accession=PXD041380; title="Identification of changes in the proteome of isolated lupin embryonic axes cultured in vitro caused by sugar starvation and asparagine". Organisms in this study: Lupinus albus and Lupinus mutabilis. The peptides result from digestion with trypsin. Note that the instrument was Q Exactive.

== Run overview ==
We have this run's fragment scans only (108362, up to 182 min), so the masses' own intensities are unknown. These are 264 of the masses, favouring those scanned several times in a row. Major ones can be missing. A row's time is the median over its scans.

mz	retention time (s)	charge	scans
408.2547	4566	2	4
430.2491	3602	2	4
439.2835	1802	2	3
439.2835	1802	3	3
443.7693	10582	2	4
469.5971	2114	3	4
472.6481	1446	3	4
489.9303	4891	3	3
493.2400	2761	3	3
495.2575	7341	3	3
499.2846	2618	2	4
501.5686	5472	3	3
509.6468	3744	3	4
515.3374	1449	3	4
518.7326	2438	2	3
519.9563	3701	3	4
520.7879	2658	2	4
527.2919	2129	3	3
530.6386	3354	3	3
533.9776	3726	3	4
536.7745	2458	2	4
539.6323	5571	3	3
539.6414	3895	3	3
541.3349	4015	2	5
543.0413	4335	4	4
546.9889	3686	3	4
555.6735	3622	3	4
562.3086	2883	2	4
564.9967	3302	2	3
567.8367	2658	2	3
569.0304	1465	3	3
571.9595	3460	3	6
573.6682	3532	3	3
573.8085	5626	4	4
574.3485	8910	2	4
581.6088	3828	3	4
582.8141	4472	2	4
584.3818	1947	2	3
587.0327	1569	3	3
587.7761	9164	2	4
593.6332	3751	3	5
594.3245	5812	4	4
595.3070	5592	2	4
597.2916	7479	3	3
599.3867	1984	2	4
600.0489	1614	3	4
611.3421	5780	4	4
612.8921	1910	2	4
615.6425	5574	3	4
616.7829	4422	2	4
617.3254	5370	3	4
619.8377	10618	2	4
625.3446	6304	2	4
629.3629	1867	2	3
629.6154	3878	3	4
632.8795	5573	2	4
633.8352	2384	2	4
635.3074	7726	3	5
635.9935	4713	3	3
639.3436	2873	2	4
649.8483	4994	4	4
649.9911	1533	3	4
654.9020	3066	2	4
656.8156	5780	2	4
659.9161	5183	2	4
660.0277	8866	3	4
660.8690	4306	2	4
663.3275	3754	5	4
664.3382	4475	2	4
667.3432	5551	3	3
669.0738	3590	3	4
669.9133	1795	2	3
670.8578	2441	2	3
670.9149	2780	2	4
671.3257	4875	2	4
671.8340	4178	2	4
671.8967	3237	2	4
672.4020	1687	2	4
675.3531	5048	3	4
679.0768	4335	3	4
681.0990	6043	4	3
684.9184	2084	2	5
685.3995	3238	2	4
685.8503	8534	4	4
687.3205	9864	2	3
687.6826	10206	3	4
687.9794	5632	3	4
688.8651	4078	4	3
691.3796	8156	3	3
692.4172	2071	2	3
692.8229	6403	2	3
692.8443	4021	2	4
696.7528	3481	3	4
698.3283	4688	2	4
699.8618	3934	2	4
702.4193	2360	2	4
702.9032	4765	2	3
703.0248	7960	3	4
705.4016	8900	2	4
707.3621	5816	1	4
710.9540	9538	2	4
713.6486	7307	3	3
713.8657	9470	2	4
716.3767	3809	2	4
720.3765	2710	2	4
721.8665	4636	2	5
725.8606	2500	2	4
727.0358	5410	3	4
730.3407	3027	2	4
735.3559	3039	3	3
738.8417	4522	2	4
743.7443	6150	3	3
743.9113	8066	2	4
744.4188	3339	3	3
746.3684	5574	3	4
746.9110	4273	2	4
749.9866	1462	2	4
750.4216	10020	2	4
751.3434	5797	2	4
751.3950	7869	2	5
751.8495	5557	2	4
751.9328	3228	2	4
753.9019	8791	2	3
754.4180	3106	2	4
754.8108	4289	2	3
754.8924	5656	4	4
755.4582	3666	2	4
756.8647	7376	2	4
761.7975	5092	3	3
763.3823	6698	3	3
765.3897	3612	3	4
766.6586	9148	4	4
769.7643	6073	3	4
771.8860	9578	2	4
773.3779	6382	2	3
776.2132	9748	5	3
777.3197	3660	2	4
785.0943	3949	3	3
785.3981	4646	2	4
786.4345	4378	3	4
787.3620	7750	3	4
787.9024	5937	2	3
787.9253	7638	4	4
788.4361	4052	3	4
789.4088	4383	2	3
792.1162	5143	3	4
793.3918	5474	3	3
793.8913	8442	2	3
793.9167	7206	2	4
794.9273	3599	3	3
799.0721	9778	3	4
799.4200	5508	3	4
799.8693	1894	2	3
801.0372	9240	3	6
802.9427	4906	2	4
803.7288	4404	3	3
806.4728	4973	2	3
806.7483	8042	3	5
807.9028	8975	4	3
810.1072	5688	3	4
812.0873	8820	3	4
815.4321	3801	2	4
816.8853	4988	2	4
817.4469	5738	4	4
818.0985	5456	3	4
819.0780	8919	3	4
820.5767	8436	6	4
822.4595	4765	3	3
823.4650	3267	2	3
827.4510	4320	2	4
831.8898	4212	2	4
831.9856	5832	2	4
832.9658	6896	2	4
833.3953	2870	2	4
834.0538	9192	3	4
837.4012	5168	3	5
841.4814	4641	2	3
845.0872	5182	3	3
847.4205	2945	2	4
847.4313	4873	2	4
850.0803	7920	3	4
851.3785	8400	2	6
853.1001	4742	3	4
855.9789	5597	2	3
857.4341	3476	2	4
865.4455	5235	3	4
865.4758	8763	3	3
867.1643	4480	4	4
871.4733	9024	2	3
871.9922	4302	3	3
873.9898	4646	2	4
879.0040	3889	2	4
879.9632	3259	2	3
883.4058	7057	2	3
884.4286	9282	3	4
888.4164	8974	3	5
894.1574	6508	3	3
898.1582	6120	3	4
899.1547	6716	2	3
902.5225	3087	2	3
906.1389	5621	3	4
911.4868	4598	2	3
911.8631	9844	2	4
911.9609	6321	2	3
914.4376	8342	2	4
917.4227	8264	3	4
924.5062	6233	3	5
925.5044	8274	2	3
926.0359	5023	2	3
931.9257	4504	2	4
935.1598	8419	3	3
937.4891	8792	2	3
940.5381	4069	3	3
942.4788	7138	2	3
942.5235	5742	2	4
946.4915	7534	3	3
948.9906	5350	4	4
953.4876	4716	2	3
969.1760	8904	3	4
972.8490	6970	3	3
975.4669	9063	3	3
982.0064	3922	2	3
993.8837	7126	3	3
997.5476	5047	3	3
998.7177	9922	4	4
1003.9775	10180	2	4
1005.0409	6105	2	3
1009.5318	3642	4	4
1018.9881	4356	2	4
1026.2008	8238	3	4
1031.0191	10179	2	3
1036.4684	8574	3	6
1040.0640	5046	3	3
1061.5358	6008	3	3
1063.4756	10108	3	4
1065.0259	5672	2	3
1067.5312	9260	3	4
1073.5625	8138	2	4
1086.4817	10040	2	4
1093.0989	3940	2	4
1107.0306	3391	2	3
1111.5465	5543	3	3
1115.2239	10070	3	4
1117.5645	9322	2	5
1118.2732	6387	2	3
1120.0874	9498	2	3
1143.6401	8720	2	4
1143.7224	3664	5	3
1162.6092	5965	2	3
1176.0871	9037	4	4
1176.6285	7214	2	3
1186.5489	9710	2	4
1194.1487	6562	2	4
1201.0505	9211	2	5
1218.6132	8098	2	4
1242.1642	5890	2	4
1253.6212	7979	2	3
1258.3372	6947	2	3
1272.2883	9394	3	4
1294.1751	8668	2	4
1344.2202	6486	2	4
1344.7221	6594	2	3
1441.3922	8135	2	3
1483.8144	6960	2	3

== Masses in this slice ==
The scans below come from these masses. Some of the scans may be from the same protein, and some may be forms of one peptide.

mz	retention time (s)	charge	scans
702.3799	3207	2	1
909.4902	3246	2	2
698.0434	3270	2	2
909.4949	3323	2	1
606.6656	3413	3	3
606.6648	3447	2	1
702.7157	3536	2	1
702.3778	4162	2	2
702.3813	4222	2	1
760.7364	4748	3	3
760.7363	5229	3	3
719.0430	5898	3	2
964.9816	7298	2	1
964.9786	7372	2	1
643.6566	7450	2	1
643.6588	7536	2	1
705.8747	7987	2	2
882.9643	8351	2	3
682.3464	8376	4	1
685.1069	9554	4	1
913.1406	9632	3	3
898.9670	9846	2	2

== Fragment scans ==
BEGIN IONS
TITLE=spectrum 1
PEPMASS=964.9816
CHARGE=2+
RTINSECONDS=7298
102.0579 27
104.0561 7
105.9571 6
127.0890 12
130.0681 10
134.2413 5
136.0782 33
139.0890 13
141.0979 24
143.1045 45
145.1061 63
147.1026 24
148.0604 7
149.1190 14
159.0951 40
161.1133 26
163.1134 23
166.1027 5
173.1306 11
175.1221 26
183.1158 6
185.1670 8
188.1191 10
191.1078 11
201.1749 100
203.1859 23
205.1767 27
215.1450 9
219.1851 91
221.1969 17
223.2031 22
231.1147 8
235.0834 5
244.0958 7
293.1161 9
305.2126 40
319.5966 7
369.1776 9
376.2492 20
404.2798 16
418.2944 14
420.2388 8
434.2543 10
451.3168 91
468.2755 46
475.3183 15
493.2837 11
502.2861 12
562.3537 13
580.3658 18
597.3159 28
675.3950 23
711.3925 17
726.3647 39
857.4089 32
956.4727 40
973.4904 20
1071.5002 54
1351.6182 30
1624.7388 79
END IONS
Interpretation: [+304.2054]-YEEMVDFMEK[+304.2054]
Est. probability: 99%
Runners-up: none close
Source protein: Putative 14-3-3 protein (Lalb_Chr10g0102501, A0A6A4PXA4, Lupinus albus)
Peaks accounted for:
  451.3168 y1
  580.3658 y2
  711.3925 y3
  973.4904 y5
  468.2755 b1
  597.3159 b2
  726.3647 b3
  857.4089 b4
  956.4727 b5
  1071.5002 b6
  562.3537 y2-H2O
  136.0782 Imm-Y
  305.2126 whole tag

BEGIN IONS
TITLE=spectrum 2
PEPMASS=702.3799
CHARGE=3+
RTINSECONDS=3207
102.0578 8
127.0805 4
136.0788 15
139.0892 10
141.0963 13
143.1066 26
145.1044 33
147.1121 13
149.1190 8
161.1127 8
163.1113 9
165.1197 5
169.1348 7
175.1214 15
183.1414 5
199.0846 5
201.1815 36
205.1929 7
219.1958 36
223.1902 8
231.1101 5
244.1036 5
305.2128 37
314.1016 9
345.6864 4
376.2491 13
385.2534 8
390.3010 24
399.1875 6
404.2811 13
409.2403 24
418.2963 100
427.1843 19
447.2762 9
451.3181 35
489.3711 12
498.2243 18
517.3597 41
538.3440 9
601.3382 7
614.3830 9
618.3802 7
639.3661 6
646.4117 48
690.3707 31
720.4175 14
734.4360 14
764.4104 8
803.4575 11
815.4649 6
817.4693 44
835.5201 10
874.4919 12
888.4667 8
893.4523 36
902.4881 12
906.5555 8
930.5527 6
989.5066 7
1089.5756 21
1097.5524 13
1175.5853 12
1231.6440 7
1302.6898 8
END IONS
Interpretation: [+304.2054]-AAQDIAN[+0.9840]GELPPTHPIR
Est. probability: 98%
Runners-up: none close
Source protein: Putative 14-3-3 protein (Lalb_Chr10g0102501, A0A6A4PXA4, Lupinus albus)
Peaks accounted for:
  175.1214 y1
  385.2534 y3
  720.4175 y6
  817.4693 y7
  409.2403 y7²⁺
  930.5527 y8
  1231.6440 y11
  1302.6898 y12
  376.2491 b1
  690.3707 b4
  803.4575 b5
  874.4919 b6
  989.5066 b7
  1175.5853 b9
  305.2128 whole tag

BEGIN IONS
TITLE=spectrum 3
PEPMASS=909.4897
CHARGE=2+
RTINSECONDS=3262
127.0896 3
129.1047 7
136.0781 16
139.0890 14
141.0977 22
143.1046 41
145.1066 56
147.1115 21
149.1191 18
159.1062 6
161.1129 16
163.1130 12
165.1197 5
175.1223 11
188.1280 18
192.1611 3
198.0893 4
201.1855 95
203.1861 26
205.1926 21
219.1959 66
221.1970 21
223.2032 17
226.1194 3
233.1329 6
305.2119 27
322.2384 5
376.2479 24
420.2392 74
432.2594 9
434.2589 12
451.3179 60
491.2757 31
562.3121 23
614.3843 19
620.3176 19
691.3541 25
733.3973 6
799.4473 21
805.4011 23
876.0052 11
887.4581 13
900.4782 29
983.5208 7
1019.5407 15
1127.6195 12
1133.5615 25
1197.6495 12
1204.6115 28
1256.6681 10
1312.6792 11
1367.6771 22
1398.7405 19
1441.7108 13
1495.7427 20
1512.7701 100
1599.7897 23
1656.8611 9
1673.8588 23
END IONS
Interpretation: [+304.2054]-DAAENTLNAYK[+304.2054]
Est. probability: 90%
Runners-up: none close
Source protein: Putative 14-3-3 protein (Lalb_Chr10g0102501, A0A6A4PXA4, Lupinus albus)
Peaks accounted for:
  451.3179 y1
  614.3843 y2
  799.4473 y4
  1127.6195 y7
  1256.6681 y8
  1398.7405 y10
  420.2392 b1
  491.2757 b2
  562.3121 b3
  691.3541 b4
  805.4011 b5
  1019.5407 b7
  1133.5615 b8
  1204.6115 b9
  1367.6771 b10
  620.3176 y8-NH3²⁺
  900.4782 prec-H2O²⁺
  136.0781 Imm-Y
  305.2119 whole tag

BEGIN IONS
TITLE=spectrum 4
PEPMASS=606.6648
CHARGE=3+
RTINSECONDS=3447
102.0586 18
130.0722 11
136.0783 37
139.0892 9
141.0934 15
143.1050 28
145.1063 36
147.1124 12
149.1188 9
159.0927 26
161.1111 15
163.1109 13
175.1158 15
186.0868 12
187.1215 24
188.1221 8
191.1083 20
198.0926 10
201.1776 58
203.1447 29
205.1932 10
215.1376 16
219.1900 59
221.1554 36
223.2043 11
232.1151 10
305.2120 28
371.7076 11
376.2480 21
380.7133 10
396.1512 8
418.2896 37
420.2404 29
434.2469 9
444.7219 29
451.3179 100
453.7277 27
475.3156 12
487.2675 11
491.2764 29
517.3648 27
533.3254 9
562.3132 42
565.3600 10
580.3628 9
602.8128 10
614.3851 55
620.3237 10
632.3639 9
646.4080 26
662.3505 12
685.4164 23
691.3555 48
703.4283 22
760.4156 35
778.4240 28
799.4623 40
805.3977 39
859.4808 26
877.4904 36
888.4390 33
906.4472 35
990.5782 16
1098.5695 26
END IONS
The same neutral mass as scan 3, in a different charge state, but 3 min later. The peaks in common include scan 3's b1, b2, b3, b4, b5, y1, y2 and y4.
Interpretation: [+304.2054]-DAAENTLNAYK[+304.2054]
Est. probability: 99%
Runners-up: none close
Source protein: Putative 14-3-3 protein (Lalb_Chr10g0102501, A0A6A4PXA4, Lupinus albus)
Peaks accounted for:
  451.3179 y1
  614.3851 y2
  685.4164 y3
  799.4623 y4
  420.2404 b1
  491.2764 b2
  562.3132 b3
  691.3555 b4
  805.3977 b5
  906.4472 b6
  620.3237 y8-NH3²⁺
  888.4390 b6-H2O
  305.2120 whole tag

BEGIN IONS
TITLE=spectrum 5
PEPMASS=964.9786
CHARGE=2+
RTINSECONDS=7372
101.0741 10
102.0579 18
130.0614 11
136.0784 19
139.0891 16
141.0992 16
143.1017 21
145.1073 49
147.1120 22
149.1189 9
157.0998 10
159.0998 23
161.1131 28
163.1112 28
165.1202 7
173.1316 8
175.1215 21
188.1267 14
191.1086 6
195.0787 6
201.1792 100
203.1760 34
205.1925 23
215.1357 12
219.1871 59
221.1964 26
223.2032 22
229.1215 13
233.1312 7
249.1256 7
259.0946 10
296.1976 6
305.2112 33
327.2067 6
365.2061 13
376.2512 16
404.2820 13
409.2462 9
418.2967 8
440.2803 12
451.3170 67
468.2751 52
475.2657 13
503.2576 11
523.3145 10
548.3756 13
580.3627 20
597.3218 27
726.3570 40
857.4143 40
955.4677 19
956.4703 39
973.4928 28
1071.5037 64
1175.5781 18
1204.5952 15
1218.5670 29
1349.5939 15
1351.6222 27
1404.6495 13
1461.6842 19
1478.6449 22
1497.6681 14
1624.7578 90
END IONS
Same precursor as scan 1. The peaks in common include scan 1's b2, b3, b4, b5, b6, y1, y2 and y5.
Interpretation: [+304.2054]-YEEMVDFMEK[+304.2054]
Est. probability: 99%
Runners-up: none close
Source protein: Putative 14-3-3 protein (Lalb_Chr10g0102501, A0A6A4PXA4, Lupinus albus)
Peaks accounted for:
  451.3170 y1
  580.3627 y2
  973.4928 y5
  1461.6842 y9
  468.2751 b1
  597.3218 b2
  726.3570 b3
  857.4143 b4
  956.4703 b5
  1071.5037 b6
  1218.5670 b7
  1349.5939 b8
  1478.6449 b9
  955.4677 y5-H2O
  440.2803 a1
  136.0784 Imm-Y
  305.2112 whole tag

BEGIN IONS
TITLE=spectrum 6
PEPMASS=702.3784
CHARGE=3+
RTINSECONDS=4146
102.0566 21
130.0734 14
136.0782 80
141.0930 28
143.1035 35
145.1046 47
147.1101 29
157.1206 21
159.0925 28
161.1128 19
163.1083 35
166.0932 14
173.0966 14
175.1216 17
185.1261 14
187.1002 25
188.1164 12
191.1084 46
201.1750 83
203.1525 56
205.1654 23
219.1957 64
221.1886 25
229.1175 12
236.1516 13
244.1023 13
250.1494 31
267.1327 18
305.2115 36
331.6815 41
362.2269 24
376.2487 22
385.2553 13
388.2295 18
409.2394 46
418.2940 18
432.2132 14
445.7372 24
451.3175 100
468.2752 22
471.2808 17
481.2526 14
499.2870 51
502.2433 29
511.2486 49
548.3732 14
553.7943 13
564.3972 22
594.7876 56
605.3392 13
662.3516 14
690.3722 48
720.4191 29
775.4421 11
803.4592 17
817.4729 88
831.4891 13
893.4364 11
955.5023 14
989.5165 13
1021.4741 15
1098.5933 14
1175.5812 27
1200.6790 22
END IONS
The same precursor as scan 2, but 16 min later. Recurring here: that scan's b5, b7, b9, y1, y3, y6, y7 and y7²⁺.
Interpretation: [+304.2054]-AAQDIAN[+0.9840]GELPPTHPIR
Est. probability: 95%
Runners-up: none close
Source protein: Putative 14-3-3 protein (Lalb_Chr10g0102501, A0A6A4PXA4, Lupinus albus)
Peaks accounted for:
  175.1216 y1
  385.2553 y3
  720.4191 y6
  817.4729 y7
  409.2394 y7²⁺
  376.2487 b1
  690.3722 b4
  803.4592 b5
  989.5165 b7
  1175.5812 b9
  1098.5933 y10-H2O
  102.0566 Imm-E
  305.2115 whole tag

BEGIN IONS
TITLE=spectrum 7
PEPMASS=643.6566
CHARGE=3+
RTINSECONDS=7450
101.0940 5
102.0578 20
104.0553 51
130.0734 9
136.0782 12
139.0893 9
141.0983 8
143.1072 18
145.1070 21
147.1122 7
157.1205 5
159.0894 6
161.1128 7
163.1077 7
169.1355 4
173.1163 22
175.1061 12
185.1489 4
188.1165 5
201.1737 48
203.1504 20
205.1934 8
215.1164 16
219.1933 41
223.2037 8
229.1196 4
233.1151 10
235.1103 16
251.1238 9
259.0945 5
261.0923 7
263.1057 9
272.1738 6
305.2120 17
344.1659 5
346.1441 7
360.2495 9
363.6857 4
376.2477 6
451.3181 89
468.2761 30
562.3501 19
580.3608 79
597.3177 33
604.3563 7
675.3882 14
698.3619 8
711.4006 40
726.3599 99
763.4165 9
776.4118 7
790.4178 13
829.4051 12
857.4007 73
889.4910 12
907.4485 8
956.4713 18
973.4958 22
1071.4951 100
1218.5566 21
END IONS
Same neutral mass as scan 1, at another charge, but 3 min later. Recurring here: that scan's b3, b4, b5, b6, y1, y2, y3 and y5.
Interpretation: [+304.2054]-YEEMVDFMEK[+304.2054]
Est. probability: 99%
Runners-up: none close
Source protein: Putative 14-3-3 protein (Lalb_Chr10g0102501, A0A6A4PXA4, Lupinus albus)
Peaks accounted for:
  451.3181 y1
  580.3608 y2
  711.4006 y3
  973.4958 y5
  468.2761 b1
  597.3177 b2
  726.3599 b3
  857.4007 b4
  956.4713 b5
  1071.4951 b6
  1218.5566 b7
  562.3501 y2-H2O
  698.3619 a3
  829.4051 a4
  259.0945 internal-EE
  261.0923 internal-EM
  346.1441 internal-MVD
  305.2120 whole tag

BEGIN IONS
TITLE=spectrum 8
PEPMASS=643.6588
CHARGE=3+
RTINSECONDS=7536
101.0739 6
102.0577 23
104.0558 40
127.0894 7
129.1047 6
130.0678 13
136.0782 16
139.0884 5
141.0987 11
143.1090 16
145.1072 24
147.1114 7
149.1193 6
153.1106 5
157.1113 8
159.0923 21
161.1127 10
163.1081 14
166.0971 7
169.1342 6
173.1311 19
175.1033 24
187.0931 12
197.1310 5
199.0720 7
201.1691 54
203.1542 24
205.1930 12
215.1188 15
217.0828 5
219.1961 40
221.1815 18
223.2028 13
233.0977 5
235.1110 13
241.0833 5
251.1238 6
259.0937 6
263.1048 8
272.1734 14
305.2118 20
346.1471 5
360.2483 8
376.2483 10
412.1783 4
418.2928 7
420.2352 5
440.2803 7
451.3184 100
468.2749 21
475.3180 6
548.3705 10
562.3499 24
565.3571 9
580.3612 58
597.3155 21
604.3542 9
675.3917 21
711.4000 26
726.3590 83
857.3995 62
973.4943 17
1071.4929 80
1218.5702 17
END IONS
The same neutral mass as scan 1, at another charge, but 4 min later. The peaks in common include scan 1's b2, b3, b4, b6, y1, y2, y3 and y5.
Interpretation: [+304.2054]-YEEMVDFMEK[+304.2054]
Est. probability: 99%
Runners-up: none close
Source protein: Putative 14-3-3 protein (Lalb_Chr10g0102501, A0A6A4PXA4, Lupinus albus)
Peaks accounted for:
  451.3184 y1
  580.3612 y2
  711.4000 y3
  973.4943 y5
  468.2749 b1
  597.3155 b2
  726.3590 b3
  857.3995 b4
  1071.4929 b6
  1218.5702 b7
  562.3499 y2-H2O
  440.2803 a1
  241.0833 internal-EE-H2O
  259.0937 internal-EE
  305.2118 whole tag

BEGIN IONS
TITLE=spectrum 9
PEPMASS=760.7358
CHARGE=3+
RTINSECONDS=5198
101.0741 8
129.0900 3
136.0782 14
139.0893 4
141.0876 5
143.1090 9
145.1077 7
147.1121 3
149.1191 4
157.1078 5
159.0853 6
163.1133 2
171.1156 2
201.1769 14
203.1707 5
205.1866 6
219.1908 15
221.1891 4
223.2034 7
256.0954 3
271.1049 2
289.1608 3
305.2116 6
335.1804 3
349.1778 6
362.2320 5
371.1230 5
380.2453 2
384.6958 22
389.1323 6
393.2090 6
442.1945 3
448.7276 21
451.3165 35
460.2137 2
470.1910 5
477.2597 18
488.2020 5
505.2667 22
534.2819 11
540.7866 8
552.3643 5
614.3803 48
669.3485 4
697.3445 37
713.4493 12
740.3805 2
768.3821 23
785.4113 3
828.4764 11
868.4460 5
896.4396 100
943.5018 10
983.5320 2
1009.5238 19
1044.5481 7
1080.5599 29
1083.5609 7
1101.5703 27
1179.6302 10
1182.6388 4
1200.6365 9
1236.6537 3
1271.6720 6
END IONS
Interpretation: [+304.2054]-GLGYAFMRHIEC[+45.9877]TK[+304.2054]
Est. probability: 90%
Runners-up: none close
Source protein: Putative P-loop containing nucleoside triphosphate hydrolase (Lalb_Chr19g0128081, A0A6A4NT17, Lupinus albus)
Peaks accounted for:
  451.3165 y1
  552.3643 y2
  943.5018 y5
  1080.5599 y6
  540.7866 y6²⁺
  1236.6537 y7
  362.2320 b1
  1044.5481 b7
  1200.6365 b8
  669.3485 b9²⁺
  1182.6388 b8-H2O
  136.0782 Imm-Y
  305.2116 whole tag

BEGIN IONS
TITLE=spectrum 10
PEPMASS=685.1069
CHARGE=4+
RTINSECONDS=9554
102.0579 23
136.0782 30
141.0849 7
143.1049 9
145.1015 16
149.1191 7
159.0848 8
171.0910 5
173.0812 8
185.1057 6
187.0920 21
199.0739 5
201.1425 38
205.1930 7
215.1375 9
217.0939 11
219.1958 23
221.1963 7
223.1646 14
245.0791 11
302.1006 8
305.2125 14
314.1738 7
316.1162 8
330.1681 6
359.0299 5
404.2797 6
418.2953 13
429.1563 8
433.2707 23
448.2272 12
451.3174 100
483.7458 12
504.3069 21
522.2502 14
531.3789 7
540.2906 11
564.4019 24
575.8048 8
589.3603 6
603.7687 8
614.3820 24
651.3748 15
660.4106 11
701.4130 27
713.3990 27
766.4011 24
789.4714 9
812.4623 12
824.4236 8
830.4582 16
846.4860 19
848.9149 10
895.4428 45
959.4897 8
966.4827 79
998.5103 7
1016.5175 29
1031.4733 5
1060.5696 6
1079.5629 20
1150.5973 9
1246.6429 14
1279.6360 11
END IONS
Interpretation: [+304.2054]-QAFDEAIAELDTLGEESYK[+304.2054]
Est. probability: 99%
Runners-up: none close
Source protein: Putative 14-3-3 protein (Lalb_Chr10g0102501, A0A6A4PXA4, Lupinus albus)
Peaks accounted for:
  451.3174 y1
  614.3820 y2
  701.4130 y3
  830.4582 y4
  959.4897 y5
  1016.5175 y6
  433.2707 b1
  504.3069 b2
  651.3748 b3
  766.4011 b4
  895.4428 b5
  966.4827 b6
  1079.5629 b7
  1150.5973 b8
  1279.6360 b9
  998.5103 y6-H2O
  215.1375 internal-TL
  136.0782 Imm-Y
  305.2125 whole tag

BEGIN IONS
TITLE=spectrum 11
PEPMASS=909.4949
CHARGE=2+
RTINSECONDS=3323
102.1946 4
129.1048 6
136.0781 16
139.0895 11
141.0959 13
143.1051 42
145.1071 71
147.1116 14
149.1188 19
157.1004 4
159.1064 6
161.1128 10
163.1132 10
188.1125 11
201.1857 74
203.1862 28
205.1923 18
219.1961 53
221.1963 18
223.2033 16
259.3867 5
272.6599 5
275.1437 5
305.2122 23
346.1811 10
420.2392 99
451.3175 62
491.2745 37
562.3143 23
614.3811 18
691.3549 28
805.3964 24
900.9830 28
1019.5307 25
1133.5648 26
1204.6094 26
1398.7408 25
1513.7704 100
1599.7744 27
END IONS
The same neutral mass as scan 4, in a different charge state, but 2 min earlier. Shared peaks include scan 4's b1, b2, b3, b4, b5, y1 and y2.
Interpretation: [+304.2054]-DAAENTLNAYK[+304.2054]
Est. probability: 99%
Runners-up: none close
Source protein: Putative 14-3-3 protein (Lalb_Chr10g0102501, A0A6A4PXA4, Lupinus albus)
Peaks accounted for:
  451.3175 y1
  614.3811 y2
  1398.7408 y10
  420.2392 b1
  491.2745 b2
  562.3143 b3
  691.3549 b4
  805.3964 b5
  1019.5307 b7
  1133.5648 b8
  1204.6094 b9
  900.9830 prec-NH3²⁺
  305.2122 whole tag

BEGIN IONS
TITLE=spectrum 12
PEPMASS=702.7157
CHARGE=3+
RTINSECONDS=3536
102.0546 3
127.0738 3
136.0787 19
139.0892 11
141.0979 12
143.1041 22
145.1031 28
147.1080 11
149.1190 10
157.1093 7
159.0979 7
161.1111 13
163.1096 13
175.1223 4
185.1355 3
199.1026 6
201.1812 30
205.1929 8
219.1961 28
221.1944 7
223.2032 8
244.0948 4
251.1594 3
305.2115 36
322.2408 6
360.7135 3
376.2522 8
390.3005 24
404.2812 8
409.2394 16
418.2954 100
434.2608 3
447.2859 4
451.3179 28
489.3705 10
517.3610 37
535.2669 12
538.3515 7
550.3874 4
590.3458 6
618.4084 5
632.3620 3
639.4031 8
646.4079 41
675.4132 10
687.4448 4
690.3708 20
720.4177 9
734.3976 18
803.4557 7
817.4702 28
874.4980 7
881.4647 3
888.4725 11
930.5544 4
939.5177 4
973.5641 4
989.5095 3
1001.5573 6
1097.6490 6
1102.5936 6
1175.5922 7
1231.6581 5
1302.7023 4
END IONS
Interpretation: [+304.2054]-AAQDIAN[+0.9840]GELPPTHPIR isolated at M+1
Est. probability: 85%
Runners-up: none close
Source protein: Putative 14-3-3 protein (Lalb_Chr10g0102501, A0A6A4PXA4, Lupinus albus)
Peaks accounted for:
  175.1223 y1
  720.4177 y6
  360.7135 y6²⁺
  817.4702 y7
  409.2394 y7²⁺
  930.5544 y8
  1231.6581 y11
  1302.7023 y12
  376.2522 b1
  447.2859 b2
  690.3708 b4
  803.4557 b5
  874.4980 b6
  1175.5922 b9
  157.1093 y1-H2O
  102.0546 Imm-E
  305.2115 whole tag

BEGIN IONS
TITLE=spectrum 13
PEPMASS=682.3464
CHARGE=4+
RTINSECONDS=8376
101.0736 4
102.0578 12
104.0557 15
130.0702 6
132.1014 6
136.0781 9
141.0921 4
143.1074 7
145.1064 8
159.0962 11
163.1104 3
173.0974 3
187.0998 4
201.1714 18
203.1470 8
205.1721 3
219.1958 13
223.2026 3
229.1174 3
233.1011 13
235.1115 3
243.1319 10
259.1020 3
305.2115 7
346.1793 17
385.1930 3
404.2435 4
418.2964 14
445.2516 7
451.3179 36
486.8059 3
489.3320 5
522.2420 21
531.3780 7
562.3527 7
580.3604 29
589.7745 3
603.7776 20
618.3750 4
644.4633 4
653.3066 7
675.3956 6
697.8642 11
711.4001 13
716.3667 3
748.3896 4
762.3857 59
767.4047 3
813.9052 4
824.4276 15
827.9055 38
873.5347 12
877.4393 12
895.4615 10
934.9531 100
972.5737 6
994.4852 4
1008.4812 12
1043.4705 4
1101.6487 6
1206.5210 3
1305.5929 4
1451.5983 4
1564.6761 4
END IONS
Against scan 8, this peptide measures about 797.40 Da heavier. Recurring here: that scan's y1, y2 and y3.
Interpretation: [+304.2054]-LAEQAERYEEMVDFMEK[+304.2054]
Est. probability: 99%
Runners-up: none close
Source protein: Putative 14-3-3 protein (Lalb_Chr10g0102501, A0A6A4PXA4, Lupinus albus)
Peaks accounted for:
  451.3179 y1
  580.3604 y2
  711.4001 y3
  418.2964 b1
  489.3320 b2
  618.3750 b3
  697.8642 b9²⁺
  762.3857 b10²⁺
  827.9055 b11²⁺
  877.4393 b12²⁺
  934.9531 b13²⁺
  1008.4812 b14²⁺
  562.3527 y2-H2O
  136.0781 Imm-Y
  305.2115 whole tag

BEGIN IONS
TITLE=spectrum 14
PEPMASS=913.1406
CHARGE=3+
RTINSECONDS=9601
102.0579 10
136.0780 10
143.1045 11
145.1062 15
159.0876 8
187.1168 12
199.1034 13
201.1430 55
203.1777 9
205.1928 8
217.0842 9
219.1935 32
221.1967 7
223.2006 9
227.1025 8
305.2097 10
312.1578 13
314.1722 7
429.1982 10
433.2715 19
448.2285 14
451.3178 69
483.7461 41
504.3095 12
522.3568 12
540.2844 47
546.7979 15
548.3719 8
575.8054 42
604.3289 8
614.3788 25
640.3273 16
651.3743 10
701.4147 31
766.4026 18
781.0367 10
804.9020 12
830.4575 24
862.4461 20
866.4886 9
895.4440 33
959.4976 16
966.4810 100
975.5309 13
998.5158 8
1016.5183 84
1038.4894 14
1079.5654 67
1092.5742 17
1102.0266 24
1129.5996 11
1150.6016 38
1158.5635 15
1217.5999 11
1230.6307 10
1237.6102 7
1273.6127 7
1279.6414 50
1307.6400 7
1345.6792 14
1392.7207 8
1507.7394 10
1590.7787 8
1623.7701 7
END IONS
Same neutral mass as scan 10, in a different charge state. Shared peaks include that scan's b8, b9, y1, y2, y3, y4, y5 and y6.
Interpretation: [+304.2054]-QAFDEAIAELDTLGEESYK[+304.2054]
Est. probability: 99%
Runners-up: none close
Source protein: Putative 14-3-3 protein (Lalb_Chr10g0102501, A0A6A4PXA4, Lupinus albus)
Peaks accounted for:
  451.3178 y1
  614.3788 y2
  701.4147 y3
  830.4575 y4
  959.4976 y5
  1016.5183 y6
  1129.5996 y7
  1345.6792 y9
  433.2715 b1
  504.3095 b2
  651.3743 b3
  766.4026 b4
  895.4440 b5
  966.4810 b6
  1079.5654 b7
  1150.6016 b8
  1279.6414 b9
  1392.7207 b10
  1507.7394 b11
  998.5158 y6-H2O
  1590.7787 b12-H2O
  314.1722 internal-EAI
  429.1982 internal-DEAI
  136.0780 Imm-Y
  305.2097 whole tag

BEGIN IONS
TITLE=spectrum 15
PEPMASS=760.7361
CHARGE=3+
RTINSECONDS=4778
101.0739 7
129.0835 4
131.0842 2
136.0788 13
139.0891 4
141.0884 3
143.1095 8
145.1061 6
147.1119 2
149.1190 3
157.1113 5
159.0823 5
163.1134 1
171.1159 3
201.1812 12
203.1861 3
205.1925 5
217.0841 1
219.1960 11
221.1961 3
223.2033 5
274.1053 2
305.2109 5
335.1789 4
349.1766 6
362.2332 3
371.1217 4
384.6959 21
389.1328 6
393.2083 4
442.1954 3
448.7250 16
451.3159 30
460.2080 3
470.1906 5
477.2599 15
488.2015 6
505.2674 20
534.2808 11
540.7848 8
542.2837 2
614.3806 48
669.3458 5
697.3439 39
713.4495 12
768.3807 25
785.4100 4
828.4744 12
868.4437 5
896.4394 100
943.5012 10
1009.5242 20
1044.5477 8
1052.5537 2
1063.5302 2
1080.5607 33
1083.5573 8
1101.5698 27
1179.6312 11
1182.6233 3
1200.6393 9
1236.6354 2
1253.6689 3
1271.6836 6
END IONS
Interpretation: [+304.2054]-GNGYAQIAVGTDDVYK[+304.2054] isolated at M+1
Est. probability: 90%
Runners-up: none close
Source protein: lactoylglutathione lyase (LLUT_LOCUS31768, A0AAV1YAA3, Lupinus luteus)
Peaks accounted for:
  451.3159 y1
  614.3806 y2
  713.4495 y3
  828.4744 y4
  943.5012 y5
  1044.5477 y6
  1101.5698 y7
  1200.6393 y8
  1271.6836 y9
  362.2332 b1
  1083.5573 y7-H2O
  542.2837 y7-H2O²⁺
  1182.6233 y8-H2O
  1253.6689 y9-H2O
  274.1053 internal-GTD
  305.2109 whole tag

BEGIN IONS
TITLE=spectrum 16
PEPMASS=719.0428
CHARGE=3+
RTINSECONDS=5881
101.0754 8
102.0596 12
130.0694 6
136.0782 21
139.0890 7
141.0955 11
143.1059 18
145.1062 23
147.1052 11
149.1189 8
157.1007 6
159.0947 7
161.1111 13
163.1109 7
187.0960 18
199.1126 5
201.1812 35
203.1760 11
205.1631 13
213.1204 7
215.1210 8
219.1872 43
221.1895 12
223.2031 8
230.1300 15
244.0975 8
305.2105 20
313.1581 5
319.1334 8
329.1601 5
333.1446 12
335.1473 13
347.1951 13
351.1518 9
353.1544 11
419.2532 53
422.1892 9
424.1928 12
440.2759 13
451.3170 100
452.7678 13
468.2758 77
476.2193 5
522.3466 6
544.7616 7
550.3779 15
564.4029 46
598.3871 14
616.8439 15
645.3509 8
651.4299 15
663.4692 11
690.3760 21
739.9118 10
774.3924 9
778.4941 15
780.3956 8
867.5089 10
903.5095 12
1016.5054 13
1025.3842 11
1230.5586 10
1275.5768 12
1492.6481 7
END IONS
Interpretation: [+304.2054]-YPSQYDDGFDVLK[+304.2054]
Est. probability: 99%
Runners-up: none close
Source protein: Putative carboxylesterase (Lalb_Chr03g0033381, A0A6A5PL51, Lupinus albus)
Peaks accounted for:
  451.3170 y1
  564.4029 y2
  663.4692 y3
  778.4941 y4
  468.2758 b1
  1230.5586 b8
  1492.6481 b10
  440.2759 a1
  136.0782 Imm-Y
  305.2105 whole tag

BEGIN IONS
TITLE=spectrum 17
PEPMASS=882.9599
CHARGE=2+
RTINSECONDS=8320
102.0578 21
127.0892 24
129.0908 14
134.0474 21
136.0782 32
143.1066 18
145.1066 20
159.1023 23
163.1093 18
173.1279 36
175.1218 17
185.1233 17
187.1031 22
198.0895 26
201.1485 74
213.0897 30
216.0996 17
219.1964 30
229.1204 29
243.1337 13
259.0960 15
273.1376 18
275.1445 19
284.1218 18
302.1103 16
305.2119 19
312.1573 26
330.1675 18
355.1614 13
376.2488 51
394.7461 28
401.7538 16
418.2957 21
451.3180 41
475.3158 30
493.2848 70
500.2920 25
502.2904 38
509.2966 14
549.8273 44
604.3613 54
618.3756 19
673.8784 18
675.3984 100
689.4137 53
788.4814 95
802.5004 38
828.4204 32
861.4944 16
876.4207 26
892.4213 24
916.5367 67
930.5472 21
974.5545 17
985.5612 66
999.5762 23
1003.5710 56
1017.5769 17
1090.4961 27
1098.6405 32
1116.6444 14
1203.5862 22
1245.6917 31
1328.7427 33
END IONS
Interpretation: no reliable match

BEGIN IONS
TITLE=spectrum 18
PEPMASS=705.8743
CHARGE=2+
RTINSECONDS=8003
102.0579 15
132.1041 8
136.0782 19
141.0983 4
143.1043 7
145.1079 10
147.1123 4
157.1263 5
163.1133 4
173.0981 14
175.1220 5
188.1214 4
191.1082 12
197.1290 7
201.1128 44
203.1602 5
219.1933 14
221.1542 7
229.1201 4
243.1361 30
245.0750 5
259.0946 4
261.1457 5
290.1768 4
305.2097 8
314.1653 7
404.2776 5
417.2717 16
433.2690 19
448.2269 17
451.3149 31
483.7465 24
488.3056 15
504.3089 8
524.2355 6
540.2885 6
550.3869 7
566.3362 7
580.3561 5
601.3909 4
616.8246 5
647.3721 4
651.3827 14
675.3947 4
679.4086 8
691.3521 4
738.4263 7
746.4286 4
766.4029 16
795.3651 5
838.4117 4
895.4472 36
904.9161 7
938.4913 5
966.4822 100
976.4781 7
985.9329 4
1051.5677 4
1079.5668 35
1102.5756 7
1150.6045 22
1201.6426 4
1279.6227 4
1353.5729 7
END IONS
Compared with scan 10, this peptide measures about 1326.66 Da lighter. Shared peaks include scan 10's b1, b2, b3, b4, b5, b6, b7 and b8.
Interpretation: [+304.2054]-QAFDEAIAEL
Est. probability: 99%
Runners-up: none close
Source protein: Putative 14-3-3 protein (Lalb_Chr10g0102501, A0A6A4PXA4, Lupinus albus)
Peaks accounted for:
  132.1041 y1
  261.1457 y2
  433.2690 b1
  504.3089 b2
  651.3827 b3
  766.4029 b4
  895.4472 b5
  966.4822 b6
  1079.5668 b7
  1150.6045 b8
  243.1361 y2-H2O
  938.4913 a6
  1051.5677 a7
  245.0750 internal-DE

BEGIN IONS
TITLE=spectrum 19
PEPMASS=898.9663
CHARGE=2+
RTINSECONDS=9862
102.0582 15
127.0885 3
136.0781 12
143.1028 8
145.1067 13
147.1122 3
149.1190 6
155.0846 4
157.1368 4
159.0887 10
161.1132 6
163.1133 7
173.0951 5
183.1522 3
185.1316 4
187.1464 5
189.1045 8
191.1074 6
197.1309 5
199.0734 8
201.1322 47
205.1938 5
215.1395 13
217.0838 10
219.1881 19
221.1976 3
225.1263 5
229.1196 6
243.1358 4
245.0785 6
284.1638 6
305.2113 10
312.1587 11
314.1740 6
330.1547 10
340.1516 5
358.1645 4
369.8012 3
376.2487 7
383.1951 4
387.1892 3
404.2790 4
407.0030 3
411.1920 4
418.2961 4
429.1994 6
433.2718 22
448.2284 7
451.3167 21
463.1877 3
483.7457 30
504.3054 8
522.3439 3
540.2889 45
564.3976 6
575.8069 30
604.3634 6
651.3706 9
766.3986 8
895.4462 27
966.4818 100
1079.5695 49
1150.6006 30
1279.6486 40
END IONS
Compared with scan 18, the neutral mass is about 386.18 Da heavier. Shared peaks include that scan's b1, b2, b3, b4, b5, b6, b7 and b8.
Interpretation: [+304.2054]-QAFDEAIAELDTLG
Est. probability: 99%
Runners-up: none close
Source protein: Putative 14-3-3 protein (Lalb_Chr10g0102501, A0A6A4PXA4, Lupinus albus)
Peaks accounted for:
  433.2718 b1
  504.3054 b2
  651.3706 b3
  766.3986 b4
  895.4462 b5
  966.4818 b6
  1079.5695 b7
  1150.6006 b8
  1279.6486 b9
  387.1892 y4-H2O
  429.1994 internal-DEAI
  305.2113 whole tag

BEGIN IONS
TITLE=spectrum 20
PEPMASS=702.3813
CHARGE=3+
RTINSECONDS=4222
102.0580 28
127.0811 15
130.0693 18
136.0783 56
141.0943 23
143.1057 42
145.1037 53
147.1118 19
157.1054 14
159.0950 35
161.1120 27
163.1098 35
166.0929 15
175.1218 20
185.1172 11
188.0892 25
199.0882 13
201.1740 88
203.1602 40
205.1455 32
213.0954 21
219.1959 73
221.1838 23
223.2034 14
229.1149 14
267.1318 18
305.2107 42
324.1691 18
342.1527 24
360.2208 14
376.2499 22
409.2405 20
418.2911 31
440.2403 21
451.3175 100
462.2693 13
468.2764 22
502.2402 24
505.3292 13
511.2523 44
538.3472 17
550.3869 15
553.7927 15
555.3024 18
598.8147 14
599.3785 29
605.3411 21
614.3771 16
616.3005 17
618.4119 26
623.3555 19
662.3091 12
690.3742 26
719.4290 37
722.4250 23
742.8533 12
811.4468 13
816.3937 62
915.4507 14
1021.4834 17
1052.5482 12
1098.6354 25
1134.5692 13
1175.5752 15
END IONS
Interpretation: no confident match

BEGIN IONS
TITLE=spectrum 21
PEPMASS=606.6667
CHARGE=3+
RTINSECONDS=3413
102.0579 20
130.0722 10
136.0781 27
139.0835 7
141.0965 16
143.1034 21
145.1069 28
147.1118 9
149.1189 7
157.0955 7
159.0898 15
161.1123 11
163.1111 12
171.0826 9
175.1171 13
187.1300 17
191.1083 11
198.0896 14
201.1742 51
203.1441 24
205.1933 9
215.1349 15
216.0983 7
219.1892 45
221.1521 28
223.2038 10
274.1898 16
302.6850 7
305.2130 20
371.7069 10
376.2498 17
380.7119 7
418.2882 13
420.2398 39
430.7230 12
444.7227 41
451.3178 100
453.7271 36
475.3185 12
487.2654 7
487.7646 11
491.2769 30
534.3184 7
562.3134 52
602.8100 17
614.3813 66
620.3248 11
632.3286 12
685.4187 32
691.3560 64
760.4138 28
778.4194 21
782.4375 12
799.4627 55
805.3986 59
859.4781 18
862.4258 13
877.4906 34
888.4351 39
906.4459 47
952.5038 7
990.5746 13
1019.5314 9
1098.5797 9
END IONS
Same neutral mass as scan 11, in a different charge state. The peaks in common include scan 11's b1, b2, b3, b4, b5, b7, y1 and y2.
Interpretation: [+304.2054]-DAAENTLNAYK[+304.2054]
Est. probability: 99%
Runners-up: none close
Source protein: Putative 14-3-3 protein (Lalb_Chr10g0102501, A0A6A4PXA4, Lupinus albus)
Peaks accounted for:
  451.3178 y1
  614.3813 y2
  685.4187 y3
  799.4627 y4
  420.2398 b1
  491.2769 b2
  562.3134 b3
  691.3560 b4
  805.3986 b5
  906.4459 b6
  1019.5314 b7
  782.4375 y4-NH3
  620.3248 y8-NH3²⁺
  888.4351 b6-H2O
  534.3184 a3
  216.0983 internal-NT
  136.0781 Imm-Y
  305.2130 whole tag

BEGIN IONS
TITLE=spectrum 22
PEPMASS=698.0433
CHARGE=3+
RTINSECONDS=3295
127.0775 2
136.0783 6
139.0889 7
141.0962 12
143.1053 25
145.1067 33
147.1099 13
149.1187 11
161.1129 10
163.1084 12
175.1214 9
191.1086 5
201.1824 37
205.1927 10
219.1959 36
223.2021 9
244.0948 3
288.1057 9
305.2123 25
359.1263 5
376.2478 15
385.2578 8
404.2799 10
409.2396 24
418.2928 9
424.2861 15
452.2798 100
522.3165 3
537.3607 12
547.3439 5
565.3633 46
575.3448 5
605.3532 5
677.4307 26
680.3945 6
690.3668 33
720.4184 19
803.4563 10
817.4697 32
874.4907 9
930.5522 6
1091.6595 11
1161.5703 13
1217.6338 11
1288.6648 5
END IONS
Interpretation: [+304.2054]-AAQDIAN[+0.9840]GDLPPTHPIR isolated at M+1
Est. probability: 90%
Runners-up: none close
Source protein: a variant or close relative of Putative 14-3-3 protein (Lalb_Chr10g0102501, A0A6A4PXA4, Lupinus albus)
Peaks accounted for:
  175.1214 y1
  385.2578 y3
  522.3165 y4
  720.4184 y6
  817.4697 y7
  409.2396 y7²⁺
  930.5522 y8
  1217.6338 y11
  1288.6648 y12
  376.2478 b1
  575.3448 b3
  690.3668 b4
  803.4563 b5
  874.4907 b6
  1161.5703 b9
  605.3532 y5-H2O
  547.3439 a3
  244.0948 internal-AN[+0.9840]G
  305.2123 whole tag

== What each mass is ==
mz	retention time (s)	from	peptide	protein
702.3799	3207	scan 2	[+304.2054]-AAQDIAN[+0.9840]GELPPTHPIR	Putative 14-3-3 protein (A0A6A4PXA4)
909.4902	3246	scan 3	[+304.2054]-DAAENTLNAYK[+304.2054]	Putative 14-3-3 protein (A0A6A4PXA4)
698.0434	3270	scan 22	[+304.2054]-AAQDIAN[+0.9840]GDLPPTHPIR isolated at M+1	a variant or close relative of Putative 14-3-3 protein (A0A6A4PXA4)
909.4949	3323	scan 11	[+304.2054]-DAAENTLNAYK[+304.2054]	Putative 14-3-3 protein (A0A6A4PXA4)
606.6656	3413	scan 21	[+304.2054]-DAAENTLNAYK[+304.2054]	Putative 14-3-3 protein (A0A6A4PXA4)
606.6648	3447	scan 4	[+304.2054]-DAAENTLNAYK[+304.2054]	Putative 14-3-3 protein (A0A6A4PXA4)
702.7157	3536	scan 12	[+304.2054]-AAQDIAN[+0.9840]GELPPTHPIR isolated at M+1	Putative 14-3-3 protein (A0A6A4PXA4)
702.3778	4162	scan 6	[+304.2054]-AAQDIAN[+0.9840]GELPPTHPIR	Putative 14-3-3 protein (A0A6A4PXA4)
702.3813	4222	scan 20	unknown	-
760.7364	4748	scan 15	[+304.2054]-GNGYAQIAVGTDDVYK[+304.2054] isolated at M+1	lactoylglutathione lyase (A0AAV1YAA3)
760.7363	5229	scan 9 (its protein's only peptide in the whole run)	[+304.2054]-GLGYAFMRHIEC[+45.9877]TK[+304.2054]	Putative P-loop containing nucleoside triphosphate hydrolase (A0A6A4NT17) (rests on one peptide)
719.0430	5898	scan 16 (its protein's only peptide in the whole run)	[+304.2054]-YPSQYDDGFDVLK[+304.2054]	Putative carboxylesterase (A0A6A5PL51) (rests on one peptide)
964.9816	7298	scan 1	[+304.2054]-YEEMVDFMEK[+304.2054]	Putative 14-3-3 protein (A0A6A4PXA4)
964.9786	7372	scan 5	[+304.2054]-YEEMVDFMEK[+304.2054]	Putative 14-3-3 protein (A0A6A4PXA4)
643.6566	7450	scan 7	[+304.2054]-YEEMVDFMEK[+304.2054]	Putative 14-3-3 protein (A0A6A4PXA4)
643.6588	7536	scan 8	[+304.2054]-YEEMVDFMEK[+304.2054]	Putative 14-3-3 protein (A0A6A4PXA4)
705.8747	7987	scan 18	[+304.2054]-QAFDEAIAEL	Putative 14-3-3 protein (A0A6A4PXA4)
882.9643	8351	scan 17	unknown	-
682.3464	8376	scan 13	[+304.2054]-LAEQAERYEEMVDFMEK[+304.2054]	Putative 14-3-3 protein (A0A6A4PXA4)
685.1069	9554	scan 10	[+304.2054]-QAFDEAIAELDTLGEESYK[+304.2054]	Putative 14-3-3 protein (A0A6A4PXA4)
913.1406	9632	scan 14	[+304.2054]-QAFDEAIAELDTLGEESYK[+304.2054]	Putative 14-3-3 protein (A0A6A4PXA4)
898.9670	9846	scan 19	[+304.2054]-QAFDEAIAELDTLG	Putative 14-3-3 protein (A0A6A4PXA4)

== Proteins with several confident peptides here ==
- Scans 1, 2, 3, 4, 5, 6, 7, 8, 10, 11, 12, 13, 14, 18, 19, 21 and 22: 8 peptides of Putative 14-3-3 protein (Lalb_Chr10g0102501, A0A6A4PXA4, Lupinus albus) or of its close relatives.